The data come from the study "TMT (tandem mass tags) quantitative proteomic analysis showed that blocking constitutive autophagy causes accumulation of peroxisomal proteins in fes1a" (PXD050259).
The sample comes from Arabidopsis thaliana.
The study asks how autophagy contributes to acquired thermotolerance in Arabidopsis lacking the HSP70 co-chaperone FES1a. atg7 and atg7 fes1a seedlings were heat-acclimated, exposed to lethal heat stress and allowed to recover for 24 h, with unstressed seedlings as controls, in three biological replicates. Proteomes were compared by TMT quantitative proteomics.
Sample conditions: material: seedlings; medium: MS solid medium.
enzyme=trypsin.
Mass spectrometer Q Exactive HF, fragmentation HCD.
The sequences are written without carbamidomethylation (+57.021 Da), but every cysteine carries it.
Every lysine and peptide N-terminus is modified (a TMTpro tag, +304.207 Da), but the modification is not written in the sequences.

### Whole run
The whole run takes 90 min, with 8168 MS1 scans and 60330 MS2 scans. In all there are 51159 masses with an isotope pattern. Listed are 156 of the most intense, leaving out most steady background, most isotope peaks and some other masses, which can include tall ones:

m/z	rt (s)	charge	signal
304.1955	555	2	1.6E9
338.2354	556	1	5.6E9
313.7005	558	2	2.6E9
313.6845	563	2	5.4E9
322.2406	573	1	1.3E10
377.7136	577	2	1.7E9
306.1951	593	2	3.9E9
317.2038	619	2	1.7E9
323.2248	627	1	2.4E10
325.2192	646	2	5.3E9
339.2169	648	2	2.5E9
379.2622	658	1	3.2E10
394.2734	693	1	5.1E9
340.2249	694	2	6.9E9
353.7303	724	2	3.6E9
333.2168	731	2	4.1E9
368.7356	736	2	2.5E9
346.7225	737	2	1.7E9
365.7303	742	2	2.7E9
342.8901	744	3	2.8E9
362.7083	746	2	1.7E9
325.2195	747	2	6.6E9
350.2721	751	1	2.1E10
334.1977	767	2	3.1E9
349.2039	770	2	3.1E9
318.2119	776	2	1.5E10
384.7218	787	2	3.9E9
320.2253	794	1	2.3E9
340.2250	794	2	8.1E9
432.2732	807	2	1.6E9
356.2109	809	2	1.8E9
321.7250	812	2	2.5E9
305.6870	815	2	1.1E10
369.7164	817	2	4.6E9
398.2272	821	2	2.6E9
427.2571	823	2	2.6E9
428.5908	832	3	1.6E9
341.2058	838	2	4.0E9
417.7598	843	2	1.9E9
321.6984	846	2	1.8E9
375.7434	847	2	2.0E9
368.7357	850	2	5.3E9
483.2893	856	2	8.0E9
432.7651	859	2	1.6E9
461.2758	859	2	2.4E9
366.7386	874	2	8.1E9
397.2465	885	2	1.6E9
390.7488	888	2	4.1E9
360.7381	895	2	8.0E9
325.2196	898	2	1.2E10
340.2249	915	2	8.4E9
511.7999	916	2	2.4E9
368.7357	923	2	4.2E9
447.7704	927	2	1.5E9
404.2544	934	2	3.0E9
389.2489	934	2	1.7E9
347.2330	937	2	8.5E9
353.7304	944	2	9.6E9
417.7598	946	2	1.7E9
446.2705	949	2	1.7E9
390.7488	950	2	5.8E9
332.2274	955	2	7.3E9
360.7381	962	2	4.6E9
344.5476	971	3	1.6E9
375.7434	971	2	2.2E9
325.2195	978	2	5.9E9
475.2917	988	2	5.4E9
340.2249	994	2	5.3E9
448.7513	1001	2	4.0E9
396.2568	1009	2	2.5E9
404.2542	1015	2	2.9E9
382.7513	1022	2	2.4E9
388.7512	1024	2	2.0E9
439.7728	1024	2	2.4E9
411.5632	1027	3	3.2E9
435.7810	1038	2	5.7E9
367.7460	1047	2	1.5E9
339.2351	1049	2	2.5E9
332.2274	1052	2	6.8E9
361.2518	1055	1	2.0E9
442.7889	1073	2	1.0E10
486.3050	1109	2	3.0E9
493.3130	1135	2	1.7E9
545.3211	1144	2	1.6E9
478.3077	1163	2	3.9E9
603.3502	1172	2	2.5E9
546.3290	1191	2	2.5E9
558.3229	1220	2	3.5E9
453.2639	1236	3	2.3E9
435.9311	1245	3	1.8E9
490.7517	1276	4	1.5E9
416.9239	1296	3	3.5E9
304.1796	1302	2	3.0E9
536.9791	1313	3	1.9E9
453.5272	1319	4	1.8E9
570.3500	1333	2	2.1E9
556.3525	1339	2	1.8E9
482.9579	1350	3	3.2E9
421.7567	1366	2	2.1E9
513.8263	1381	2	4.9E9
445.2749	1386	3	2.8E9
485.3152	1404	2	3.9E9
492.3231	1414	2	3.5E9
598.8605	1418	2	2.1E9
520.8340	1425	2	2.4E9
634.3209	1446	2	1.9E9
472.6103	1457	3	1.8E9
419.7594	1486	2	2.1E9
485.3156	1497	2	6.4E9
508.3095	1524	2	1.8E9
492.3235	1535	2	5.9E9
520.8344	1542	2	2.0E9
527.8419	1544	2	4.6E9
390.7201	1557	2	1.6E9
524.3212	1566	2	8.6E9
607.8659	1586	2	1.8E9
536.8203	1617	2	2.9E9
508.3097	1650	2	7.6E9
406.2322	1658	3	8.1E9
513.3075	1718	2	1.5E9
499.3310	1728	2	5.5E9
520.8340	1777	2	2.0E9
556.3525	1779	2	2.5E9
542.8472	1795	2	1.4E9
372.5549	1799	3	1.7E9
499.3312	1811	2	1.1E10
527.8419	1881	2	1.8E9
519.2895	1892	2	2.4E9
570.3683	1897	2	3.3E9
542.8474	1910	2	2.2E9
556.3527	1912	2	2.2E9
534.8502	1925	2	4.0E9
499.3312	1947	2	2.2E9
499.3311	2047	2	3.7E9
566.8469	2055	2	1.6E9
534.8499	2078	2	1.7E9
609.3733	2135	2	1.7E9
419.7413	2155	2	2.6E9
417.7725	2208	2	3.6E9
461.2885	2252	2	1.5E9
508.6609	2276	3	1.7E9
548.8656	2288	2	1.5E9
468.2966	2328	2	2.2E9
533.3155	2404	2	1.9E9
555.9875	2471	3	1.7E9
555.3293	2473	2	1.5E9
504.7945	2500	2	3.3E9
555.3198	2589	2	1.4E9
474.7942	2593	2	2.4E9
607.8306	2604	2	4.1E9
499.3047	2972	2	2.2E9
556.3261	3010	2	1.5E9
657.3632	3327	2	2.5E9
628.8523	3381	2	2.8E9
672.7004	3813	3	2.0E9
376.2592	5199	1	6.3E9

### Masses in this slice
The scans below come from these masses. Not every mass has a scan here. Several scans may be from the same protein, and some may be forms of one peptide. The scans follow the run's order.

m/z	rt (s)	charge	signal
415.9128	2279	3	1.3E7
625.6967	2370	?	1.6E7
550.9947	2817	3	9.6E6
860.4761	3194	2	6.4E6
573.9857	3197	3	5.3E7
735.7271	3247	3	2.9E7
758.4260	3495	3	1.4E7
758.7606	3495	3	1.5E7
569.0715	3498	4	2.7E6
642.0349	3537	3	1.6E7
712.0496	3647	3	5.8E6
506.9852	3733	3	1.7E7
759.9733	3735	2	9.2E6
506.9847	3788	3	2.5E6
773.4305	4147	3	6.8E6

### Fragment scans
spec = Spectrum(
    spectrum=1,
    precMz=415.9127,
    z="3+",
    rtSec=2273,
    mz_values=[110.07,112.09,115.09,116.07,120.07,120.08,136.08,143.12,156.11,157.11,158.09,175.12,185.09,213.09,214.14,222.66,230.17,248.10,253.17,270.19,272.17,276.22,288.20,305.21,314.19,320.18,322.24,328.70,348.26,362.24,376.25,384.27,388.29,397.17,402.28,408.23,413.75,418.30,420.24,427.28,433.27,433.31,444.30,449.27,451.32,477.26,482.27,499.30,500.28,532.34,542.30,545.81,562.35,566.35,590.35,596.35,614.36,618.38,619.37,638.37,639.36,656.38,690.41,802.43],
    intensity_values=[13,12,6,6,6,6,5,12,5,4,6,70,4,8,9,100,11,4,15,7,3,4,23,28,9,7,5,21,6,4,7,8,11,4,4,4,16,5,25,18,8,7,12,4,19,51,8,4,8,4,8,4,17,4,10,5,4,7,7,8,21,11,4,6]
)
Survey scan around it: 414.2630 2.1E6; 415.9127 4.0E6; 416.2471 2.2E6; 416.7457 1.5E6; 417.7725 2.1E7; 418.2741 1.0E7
Plausible peptides:
1. DGIPDLRR (confidence 98%)
From: hypothetical protein (AT9943_LOCUS14067, A0A7G2ESL0)
Fragment ions: {"175.12": "y1", "444.30": "y3", "222.66": "y3^2+", "656.38": "y5", "328.70": "y5^2+", "413.75": "y7^2+", "420.24": "b1", "477.26": "b2", "590.35": "b3", "802.43": "b5", "157.11": "y1-H2O", "158.09": "y1-NH3", "314.19": "y2-NH3", "427.28": "y3-NH3", "214.14": "y3-NH3^2+", "542.30": "y4-NH3", "638.37": "y5-H2O", "639.36": "y5-NH3", "320.18": "y5-NH3^2+", "449.27": "a2", "562.35": "a3", "185.09": "int. PD-CO", "213.09": "int. PD", "270.19": "int. LR", "482.27": "int. PDLR", "112.09": "imm R-NH3", "305.21": "cleaved tag"}

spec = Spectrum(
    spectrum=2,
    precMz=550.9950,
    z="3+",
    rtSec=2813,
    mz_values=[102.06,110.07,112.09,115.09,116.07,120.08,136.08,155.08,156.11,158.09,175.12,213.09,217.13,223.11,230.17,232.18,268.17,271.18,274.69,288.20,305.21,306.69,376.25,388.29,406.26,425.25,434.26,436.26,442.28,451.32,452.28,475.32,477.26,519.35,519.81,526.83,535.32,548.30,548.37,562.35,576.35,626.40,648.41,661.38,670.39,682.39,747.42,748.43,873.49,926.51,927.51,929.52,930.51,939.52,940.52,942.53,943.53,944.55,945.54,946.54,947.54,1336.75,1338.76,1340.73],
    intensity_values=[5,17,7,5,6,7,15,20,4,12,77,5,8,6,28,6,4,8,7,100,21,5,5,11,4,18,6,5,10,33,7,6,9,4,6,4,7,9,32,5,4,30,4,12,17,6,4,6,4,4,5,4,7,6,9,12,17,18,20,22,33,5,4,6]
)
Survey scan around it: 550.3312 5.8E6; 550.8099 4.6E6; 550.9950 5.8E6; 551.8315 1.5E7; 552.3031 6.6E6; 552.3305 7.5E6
Plausible peptides:
1. EKDGIPDLR (confidence 99%)
From: hypothetical protein (AT9943_LOCUS14067, A0A7G2ESL0)
Fragment ions: {"175.12": "y1", "288.20": "y2", "670.39": "y6", "434.26": "b1", "519.81": "b4^2+", "576.35": "b5^2+", "682.39": "b7^2+", "158.09": "y1-NH3", "271.18": "y2-NH3", "406.26": "a1", "268.17": "int. GIP", "102.06": "imm E", "112.09": "imm R-NH3", "305.21": "cleaved tag"}
Probably co-isolated: GDALPGLR, charge 2, m/z 551.83; its peaks: y4 442.28, b2 477.26, b3 548.30, y6 626.40, b4 661.38

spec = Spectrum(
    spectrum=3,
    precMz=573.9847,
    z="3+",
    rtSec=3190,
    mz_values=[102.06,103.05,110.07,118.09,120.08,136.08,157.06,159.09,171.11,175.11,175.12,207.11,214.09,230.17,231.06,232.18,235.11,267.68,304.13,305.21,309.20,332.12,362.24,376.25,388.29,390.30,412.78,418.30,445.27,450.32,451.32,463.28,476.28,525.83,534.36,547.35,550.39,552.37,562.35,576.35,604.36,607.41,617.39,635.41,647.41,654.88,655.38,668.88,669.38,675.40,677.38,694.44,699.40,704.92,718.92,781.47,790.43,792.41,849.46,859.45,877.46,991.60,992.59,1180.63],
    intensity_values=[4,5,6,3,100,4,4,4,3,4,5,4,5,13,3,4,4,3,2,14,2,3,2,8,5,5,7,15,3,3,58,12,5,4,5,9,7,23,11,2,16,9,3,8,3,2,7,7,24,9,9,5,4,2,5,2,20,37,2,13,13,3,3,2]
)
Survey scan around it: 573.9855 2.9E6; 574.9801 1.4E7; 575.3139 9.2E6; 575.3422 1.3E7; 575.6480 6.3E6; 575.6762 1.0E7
Plausible peptides:
1. ASVDDFSSGVK (confidence 99%)
From: hypothetical protein (AT9943_LOCUS14067, A0A7G2ESL0)
Fragment ions: {"451.32": "y1", "550.39": "y2", "607.41": "y3", "694.44": "y4", "781.47": "y5", "376.25": "b1", "463.28": "b2", "562.35": "b3", "677.38": "b4", "792.41": "b5", "445.27": "b2-H2O", "534.36": "a3", "207.11": "int. FS-CO", "231.06": "int. DD", "235.11": "int. FS", "120.08": "imm F", "305.21": "cleaved tag"}

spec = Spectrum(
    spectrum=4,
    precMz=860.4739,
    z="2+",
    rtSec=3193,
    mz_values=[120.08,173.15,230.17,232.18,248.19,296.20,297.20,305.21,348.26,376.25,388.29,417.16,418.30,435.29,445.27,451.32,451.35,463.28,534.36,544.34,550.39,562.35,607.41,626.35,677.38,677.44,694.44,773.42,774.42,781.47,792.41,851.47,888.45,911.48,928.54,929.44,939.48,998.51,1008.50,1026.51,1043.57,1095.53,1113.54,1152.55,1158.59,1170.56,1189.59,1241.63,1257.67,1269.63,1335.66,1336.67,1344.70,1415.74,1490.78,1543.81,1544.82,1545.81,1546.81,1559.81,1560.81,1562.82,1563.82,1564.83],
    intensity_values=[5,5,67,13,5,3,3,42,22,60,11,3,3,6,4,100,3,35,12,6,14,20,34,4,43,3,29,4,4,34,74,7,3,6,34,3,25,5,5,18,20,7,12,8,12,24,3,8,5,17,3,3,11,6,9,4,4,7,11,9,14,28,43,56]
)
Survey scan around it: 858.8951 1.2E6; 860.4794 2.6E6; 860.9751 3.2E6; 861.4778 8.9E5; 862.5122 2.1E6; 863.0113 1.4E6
The same neutral mass as scan 3, at another charge and at about the same time. Shared peaks include that scan's b3, b4, b5, y1, y2, y3, y4 and y5.
Plausible peptides:
1. ASVDDFSSGVK (confidence 99%)
From: hypothetical protein (AT9943_LOCUS14067, A0A7G2ESL0)
Fragment ions: {"451.32": "y1", "550.39": "y2", "607.41": "y3", "694.44": "y4", "781.47": "y5", "928.54": "y6", "1043.57": "y7", "1158.59": "y8", "1257.67": "y9", "1344.70": "y10", "376.25": "b1", "463.28": "b2", "562.35": "b3", "677.38": "b4", "792.41": "b5", "939.48": "b6", "1026.51": "b7", "1113.54": "b8", "1170.56": "b9", "1269.63": "b10", "445.27": "b2-H2O", "544.34": "b3-H2O", "1008.50": "b7-H2O", "1095.53": "b8-H2O", "1152.55": "b9-H2O", "348.26": "a1", "435.29": "a2", "534.36": "a3", "911.48": "a6", "998.51": "a7", "1241.63": "a10", "851.47": "precursor-H2O^2+", "417.16": "int. SVDD", "120.08": "imm F", "305.21": "cleaved tag"}

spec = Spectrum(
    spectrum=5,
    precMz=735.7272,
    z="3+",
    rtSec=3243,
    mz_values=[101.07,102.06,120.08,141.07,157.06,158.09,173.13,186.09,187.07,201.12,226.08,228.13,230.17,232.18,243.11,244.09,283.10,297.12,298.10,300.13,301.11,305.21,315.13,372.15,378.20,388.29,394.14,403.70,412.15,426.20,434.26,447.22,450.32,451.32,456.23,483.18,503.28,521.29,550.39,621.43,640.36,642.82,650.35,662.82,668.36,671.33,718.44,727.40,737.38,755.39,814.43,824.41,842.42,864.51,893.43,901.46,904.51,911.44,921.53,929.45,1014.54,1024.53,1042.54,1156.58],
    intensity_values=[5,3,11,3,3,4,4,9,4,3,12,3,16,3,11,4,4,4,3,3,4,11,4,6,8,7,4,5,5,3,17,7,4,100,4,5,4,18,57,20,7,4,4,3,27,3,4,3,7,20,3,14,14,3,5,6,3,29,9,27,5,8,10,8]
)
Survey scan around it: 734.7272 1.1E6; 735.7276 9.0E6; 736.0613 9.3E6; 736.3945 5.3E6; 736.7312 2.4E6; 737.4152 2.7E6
Plausible peptides:
1. ESFSSSLNQGENAVK (confidence 99%)
From: hypothetical protein (AT9943_LOCUS14067, A0A7G2ESL0)
Fragment ions: {"451.32": "y1", "550.39": "y2", "621.43": "y3", "864.51": "y5", "921.53": "y6", "434.26": "b1", "521.29": "b2", "668.36": "b3", "755.39": "b4", "842.42": "b5", "929.45": "b6", "1042.54": "b7", "1156.58": "b8", "718.44": "y4-NH3", "904.51": "y6-NH3", "503.28": "b2-H2O", "650.35": "b3-H2O", "737.38": "b4-H2O", "824.41": "b5-H2O", "911.44": "b6-H2O", "1024.53": "b7-H2O", "640.36": "a3", "727.40": "a4", "814.43": "a5", "901.46": "a6", "1014.54": "a7", "158.09": "int. QG-CO", "173.13": "int. SL-CO", "186.09": "int. QG", "187.07": "int. GE", "201.12": "int. SL", "226.08": "int. EN-H2O", "228.13": "int. LN", "243.11": "int. NQ", "244.09": "int. EN", "283.10": "int. GEN-H2O", "297.12": "int. QGE-H2O", "300.13": "int. NQG", "301.11": "int. GEN", "315.13": "int. QGE", "372.15": "int. GENA", "101.07": "imm Q", "102.06": "imm E", "120.08": "imm F", "305.21": "cleaved tag"}

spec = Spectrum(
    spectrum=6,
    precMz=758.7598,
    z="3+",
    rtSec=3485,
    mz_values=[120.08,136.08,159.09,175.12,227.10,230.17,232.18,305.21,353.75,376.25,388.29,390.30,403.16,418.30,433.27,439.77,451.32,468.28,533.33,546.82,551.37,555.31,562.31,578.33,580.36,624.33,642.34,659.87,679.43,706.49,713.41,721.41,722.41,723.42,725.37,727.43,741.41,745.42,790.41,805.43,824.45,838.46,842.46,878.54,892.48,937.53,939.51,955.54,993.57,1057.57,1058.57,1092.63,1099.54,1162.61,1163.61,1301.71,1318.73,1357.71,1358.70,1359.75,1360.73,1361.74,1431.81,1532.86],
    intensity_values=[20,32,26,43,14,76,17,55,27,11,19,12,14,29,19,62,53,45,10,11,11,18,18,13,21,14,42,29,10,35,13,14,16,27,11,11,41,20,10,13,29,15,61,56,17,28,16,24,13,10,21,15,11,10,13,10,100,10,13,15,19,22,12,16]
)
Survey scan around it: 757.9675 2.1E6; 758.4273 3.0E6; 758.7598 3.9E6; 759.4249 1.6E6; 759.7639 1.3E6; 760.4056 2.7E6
Plausible peptides:
1. YSSVTLPEVDGDVKR via the M+1 peak (confidence 99%)
From: hypothetical protein (AT9943_LOCUS14067, A0A7G2ESL0)
Fragment ions: {"175.12": "y1", "706.49": "y3", "353.75": "y3^2+", "878.54": "y5", "439.77": "y5^2+", "993.57": "y6", "1092.63": "y7", "546.82": "y7^2+", "1318.73": "y9", "659.87": "y9^2+", "1431.81": "y10", "1532.86": "y11", "468.28": "b1", "555.31": "b2", "642.34": "b3", "741.41": "b4", "842.46": "b5", "955.54": "b6", "1301.71": "y9-NH3", "624.33": "b3-H2O", "824.45": "b5-H2O", "937.53": "b6-H2O", "713.41": "a4", "227.10": "int. PE", "136.08": "imm Y", "305.21": "cleaved tag"}

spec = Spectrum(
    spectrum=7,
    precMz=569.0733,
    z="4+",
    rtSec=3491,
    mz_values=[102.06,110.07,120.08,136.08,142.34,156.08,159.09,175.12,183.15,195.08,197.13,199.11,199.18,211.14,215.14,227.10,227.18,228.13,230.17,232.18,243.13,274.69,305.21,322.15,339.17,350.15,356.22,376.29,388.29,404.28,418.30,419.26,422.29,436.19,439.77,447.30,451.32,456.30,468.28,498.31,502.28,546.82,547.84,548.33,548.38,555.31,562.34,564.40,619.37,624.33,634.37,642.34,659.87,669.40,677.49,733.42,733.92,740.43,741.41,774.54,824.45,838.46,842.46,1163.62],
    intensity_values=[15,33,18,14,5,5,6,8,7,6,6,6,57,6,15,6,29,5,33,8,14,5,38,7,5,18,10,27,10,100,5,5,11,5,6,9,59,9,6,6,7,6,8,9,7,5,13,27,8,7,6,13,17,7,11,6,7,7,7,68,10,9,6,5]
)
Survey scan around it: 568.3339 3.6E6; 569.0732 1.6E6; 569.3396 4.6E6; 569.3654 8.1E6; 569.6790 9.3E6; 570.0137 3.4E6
Plausible peptides:
1. YSSVTLPEVDGDVKR (confidence 90%)
From: hypothetical protein (AT9943_LOCUS14067, A0A7G2ESL0)
Fragment ions: {"175.12": "y1", "439.77": "y5^2+", "546.82": "y7^2+", "659.87": "y9^2+", "468.28": "b1", "555.31": "b2", "642.34": "b3", "741.41": "b4", "842.46": "b5", "624.33": "b3-H2O", "824.45": "b5-H2O", "102.06": "imm E", "136.08": "imm Y", "305.21": "cleaved tag"}

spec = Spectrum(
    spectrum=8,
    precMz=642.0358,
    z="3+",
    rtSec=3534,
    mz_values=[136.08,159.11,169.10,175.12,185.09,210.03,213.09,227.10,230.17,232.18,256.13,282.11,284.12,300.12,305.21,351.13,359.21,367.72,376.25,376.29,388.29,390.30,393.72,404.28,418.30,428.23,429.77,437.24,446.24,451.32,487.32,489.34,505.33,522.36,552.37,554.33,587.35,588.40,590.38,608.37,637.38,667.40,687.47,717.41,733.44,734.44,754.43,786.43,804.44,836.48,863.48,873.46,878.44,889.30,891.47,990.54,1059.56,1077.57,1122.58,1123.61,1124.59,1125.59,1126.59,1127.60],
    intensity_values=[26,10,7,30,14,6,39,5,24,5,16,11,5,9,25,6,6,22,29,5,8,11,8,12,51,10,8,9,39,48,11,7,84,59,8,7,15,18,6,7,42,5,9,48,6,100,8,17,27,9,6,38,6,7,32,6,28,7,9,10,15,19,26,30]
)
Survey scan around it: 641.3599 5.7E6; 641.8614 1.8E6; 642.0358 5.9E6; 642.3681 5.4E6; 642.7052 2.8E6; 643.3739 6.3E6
Plausible peptides:
1. ISPDSSVSLPDAK (confidence 99%)
From: hypothetical protein (AT9943_LOCUS14067, A0A7G2ESL0)
Fragment ions: {"451.32": "y1", "522.36": "y2", "637.38": "y3", "734.44": "y4", "367.72": "y4^2+", "418.30": "b1", "505.33": "b2", "717.41": "b4", "804.44": "b5", "891.47": "b6", "990.54": "b7", "1077.57": "b8", "359.21": "y4-NH3^2+", "487.32": "b2-H2O", "786.43": "b5-H2O", "873.46": "b6-H2O", "1059.56": "b8-H2O", "390.30": "a1", "863.48": "a6", "185.09": "int. SP", "213.09": "int. PD", "282.11": "int. SPD-H2O", "284.12": "int. PDA", "300.12": "int. SPD", "305.21": "cleaved tag"}

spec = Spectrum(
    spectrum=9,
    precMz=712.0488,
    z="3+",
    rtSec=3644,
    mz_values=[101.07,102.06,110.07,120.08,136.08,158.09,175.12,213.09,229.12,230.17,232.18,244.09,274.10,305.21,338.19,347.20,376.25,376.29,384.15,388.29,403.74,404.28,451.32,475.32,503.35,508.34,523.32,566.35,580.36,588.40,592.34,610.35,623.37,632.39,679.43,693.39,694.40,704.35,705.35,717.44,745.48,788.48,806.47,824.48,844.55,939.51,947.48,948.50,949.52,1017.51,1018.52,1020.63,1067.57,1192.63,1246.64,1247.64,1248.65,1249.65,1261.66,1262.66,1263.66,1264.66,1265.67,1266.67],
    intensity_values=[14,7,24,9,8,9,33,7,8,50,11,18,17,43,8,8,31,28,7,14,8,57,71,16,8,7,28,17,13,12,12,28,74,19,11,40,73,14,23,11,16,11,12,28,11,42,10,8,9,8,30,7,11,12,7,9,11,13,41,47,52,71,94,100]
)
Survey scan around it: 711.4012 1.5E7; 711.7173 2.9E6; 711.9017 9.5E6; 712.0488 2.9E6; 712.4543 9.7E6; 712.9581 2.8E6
Plausible peptides:
1. AFSTLDQTGDVAGDK via the M+1 peak (confidence 99%)
From: hypothetical protein (AT9943_LOCUS14067, A0A7G2ESL0)
Fragment ions: {"451.32": "y1", "566.35": "y2", "623.37": "y3", "694.40": "y4", "376.25": "b1", "523.32": "b2", "610.35": "b3", "824.48": "b5", "939.51": "b6", "1067.57": "b7", "948.50": "y7-NH3", "592.34": "b3-H2O", "693.39": "b4-H2O", "806.47": "b5-H2O", "244.09": "int. AGD", "274.10": "int. TGD", "101.07": "imm Q", "120.08": "imm F", "305.21": "cleaved tag"}

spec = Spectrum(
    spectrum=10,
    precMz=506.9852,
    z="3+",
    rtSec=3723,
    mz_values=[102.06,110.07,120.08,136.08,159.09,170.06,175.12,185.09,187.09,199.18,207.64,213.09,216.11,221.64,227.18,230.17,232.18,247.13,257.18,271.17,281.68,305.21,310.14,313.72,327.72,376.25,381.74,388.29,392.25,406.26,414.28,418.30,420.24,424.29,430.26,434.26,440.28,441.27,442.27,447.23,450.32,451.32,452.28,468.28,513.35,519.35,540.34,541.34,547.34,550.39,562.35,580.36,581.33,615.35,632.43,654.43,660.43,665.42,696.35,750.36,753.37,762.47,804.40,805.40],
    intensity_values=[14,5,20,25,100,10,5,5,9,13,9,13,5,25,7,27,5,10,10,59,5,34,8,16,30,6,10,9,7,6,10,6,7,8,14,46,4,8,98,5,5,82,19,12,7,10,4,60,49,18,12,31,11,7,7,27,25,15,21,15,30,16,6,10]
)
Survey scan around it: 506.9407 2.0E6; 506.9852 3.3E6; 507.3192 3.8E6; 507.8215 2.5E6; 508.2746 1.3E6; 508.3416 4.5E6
Plausible peptides:
1. ELLPPDVK (confidence 99%)
From: hypothetical protein (AT9943_LOCUS14067, A0A7G2ESL0)
Fragment ions: {"451.32": "y1", "550.39": "y2", "665.42": "y3", "762.47": "y4", "381.74": "y4^2+", "430.26": "y5^2+", "434.26": "b1", "547.34": "b2", "660.43": "b3", "406.26": "a1", "519.35": "a2", "632.43": "a3", "310.14": "int. PPD", "102.06": "imm E", "305.21": "cleaved tag"}

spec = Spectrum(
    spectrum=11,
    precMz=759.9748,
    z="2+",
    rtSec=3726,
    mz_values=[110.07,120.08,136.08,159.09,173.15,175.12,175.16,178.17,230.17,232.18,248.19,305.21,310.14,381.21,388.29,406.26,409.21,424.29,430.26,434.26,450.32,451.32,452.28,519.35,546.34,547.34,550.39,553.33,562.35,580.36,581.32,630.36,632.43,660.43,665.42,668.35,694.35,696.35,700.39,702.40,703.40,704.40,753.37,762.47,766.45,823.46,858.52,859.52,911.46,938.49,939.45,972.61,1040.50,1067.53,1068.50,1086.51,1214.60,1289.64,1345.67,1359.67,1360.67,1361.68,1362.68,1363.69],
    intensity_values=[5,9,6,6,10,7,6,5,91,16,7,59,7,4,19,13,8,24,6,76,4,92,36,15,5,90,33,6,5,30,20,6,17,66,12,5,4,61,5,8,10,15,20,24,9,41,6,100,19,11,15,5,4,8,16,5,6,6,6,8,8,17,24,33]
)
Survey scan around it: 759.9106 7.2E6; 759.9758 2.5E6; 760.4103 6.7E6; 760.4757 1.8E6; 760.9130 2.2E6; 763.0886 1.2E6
The same neutral mass as scan 10, in a different charge state and at about the same time. The peaks in common include scan 10's b1, b2, b3, y1, y2, y3, y4 and y5^2+.
Plausible peptides:
1. ELLPPDVK (confidence 99%)
From: hypothetical protein (AT9943_LOCUS14067, A0A7G2ESL0)
Fragment ions: {"451.32": "y1", "550.39": "y2", "665.42": "y3", "762.47": "y4", "859.52": "y5", "430.26": "y5^2+", "972.61": "y6", "434.26": "b1", "547.34": "b2", "660.43": "b3", "406.26": "a1", "519.35": "a2", "632.43": "a3", "310.14": "int. PPD", "409.21": "int. PPDV", "305.21": "cleaved tag"}

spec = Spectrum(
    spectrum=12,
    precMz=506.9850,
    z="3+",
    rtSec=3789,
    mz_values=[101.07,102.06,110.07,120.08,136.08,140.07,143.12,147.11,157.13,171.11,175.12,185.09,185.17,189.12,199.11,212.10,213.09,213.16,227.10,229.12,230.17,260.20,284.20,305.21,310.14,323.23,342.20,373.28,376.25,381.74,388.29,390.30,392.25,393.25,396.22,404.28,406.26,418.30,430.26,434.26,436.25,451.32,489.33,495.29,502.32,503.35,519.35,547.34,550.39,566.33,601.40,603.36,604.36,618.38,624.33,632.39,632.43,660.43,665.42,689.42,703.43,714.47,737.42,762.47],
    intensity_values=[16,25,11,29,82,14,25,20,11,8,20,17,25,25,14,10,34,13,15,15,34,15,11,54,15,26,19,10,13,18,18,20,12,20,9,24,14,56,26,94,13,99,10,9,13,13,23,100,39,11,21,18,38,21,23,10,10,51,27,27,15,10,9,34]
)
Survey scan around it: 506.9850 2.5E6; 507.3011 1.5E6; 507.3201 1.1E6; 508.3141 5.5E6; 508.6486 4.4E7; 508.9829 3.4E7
Same precursor as scan 10. Shared peaks include scan 10's b2, b3, y1, y2, y3, y4, y4^2+ and y5^2+.
Plausible peptides:
1. ELLPPDVK (confidence 99%)
From: hypothetical protein (AT9943_LOCUS14067, A0A7G2ESL0)
Fragment ions: {"451.32": "y1", "550.39": "y2", "665.42": "y3", "762.47": "y4", "381.74": "y4^2+", "430.26": "y5^2+", "434.26": "b1", "547.34": "b2", "660.43": "b3", "406.26": "a1", "519.35": "a2", "632.43": "a3", "310.14": "int. PPD", "102.06": "imm E", "305.21": "cleaved tag"}

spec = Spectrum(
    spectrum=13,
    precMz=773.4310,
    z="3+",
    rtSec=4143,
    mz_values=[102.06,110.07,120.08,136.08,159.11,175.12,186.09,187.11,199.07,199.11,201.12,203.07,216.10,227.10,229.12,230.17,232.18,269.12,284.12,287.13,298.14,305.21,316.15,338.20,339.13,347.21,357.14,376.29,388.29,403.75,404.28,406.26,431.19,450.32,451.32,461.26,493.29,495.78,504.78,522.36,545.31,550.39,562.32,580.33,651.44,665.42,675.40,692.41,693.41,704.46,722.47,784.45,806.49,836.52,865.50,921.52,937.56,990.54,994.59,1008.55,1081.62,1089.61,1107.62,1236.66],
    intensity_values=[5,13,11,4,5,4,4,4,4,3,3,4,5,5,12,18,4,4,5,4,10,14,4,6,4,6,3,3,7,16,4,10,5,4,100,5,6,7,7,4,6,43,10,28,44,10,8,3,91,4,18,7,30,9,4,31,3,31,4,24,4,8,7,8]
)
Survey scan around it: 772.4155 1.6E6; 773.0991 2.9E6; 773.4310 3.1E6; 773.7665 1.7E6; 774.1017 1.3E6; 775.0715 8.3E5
Plausible peptides:
1. TSSLIDSVESGTNATVK via the M+1 peak (confidence 99%)
From: hypothetical protein (AT9943_LOCUS14067, A0A7G2ESL0)
Fragment ions: {"451.32": "y1", "550.39": "y2", "651.44": "y3", "722.47": "y4", "836.52": "y5", "937.56": "y6", "994.59": "y7", "1081.62": "y8", "406.26": "b1", "493.29": "b2", "580.33": "b3", "693.41": "b4", "806.49": "b5", "921.52": "b6", "1008.55": "b7", "1107.62": "b8", "1236.66": "b9", "704.46": "y4-H2O", "562.32": "b3-H2O", "675.40": "b4-H2O", "990.54": "b7-H2O", "1089.61": "b8-H2O", "665.42": "a4", "159.11": "int. SV-CO", "186.09": "int. NA", "187.11": "int. SV", "201.12": "int. SL", "203.07": "int. DS", "216.10": "int. TN", "229.12": "int. ID", "269.12": "int. TNA-H2O", "287.13": "int. TNA", "298.14": "int. IDS-H2O", "316.15": "int. IDS", "102.06": "imm E", "305.21": "cleaved tag"}

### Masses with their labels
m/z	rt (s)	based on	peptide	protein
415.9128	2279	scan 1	DGIPDLRR	hypothetical protein (A0A7G2ESL0)
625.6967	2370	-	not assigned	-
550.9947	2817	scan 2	EKDGIPDLR	hypothetical protein (A0A7G2ESL0)
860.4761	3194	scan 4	ASVDDFSSGVK	hypothetical protein (A0A7G2ESL0)
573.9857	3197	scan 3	ASVDDFSSGVK	hypothetical protein (A0A7G2ESL0)
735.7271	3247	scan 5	ESFSSSLNQGENAVK	hypothetical protein (A0A7G2ESL0)
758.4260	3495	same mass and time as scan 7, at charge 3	YSSVTLPEVDGDVKR	hypothetical protein (A0A7G2ESL0)
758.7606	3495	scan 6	YSSVTLPEVDGDVKR via the M+1 peak	hypothetical protein (A0A7G2ESL0)
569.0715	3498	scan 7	YSSVTLPEVDGDVKR	hypothetical protein (A0A7G2ESL0)
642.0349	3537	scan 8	ISPDSSVSLPDAK	hypothetical protein (A0A7G2ESL0)
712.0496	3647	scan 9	AFSTLDQTGDVAGDK via the M+1 peak	hypothetical protein (A0A7G2ESL0)
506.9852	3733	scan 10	ELLPPDVK	hypothetical protein (A0A7G2ESL0)
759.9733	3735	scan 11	ELLPPDVK	hypothetical protein (A0A7G2ESL0)
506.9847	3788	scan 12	ELLPPDVK	hypothetical protein (A0A7G2ESL0)
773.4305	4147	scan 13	TSSLIDSVESGTNATVK via the M+1 peak	hypothetical protein (A0A7G2ESL0)

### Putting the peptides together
- Scans 1, 2, 3, 4, 5, 6, 7, 8, 9, 10, 11, 12 and 13: 9 peptides of hypothetical protein (AT9943_LOCUS14067, A0A7G2ESL0). These scans cover residues 117-146, 169-194, 222-236, 286-293, 392-401 and 407-421 of its 717 residues.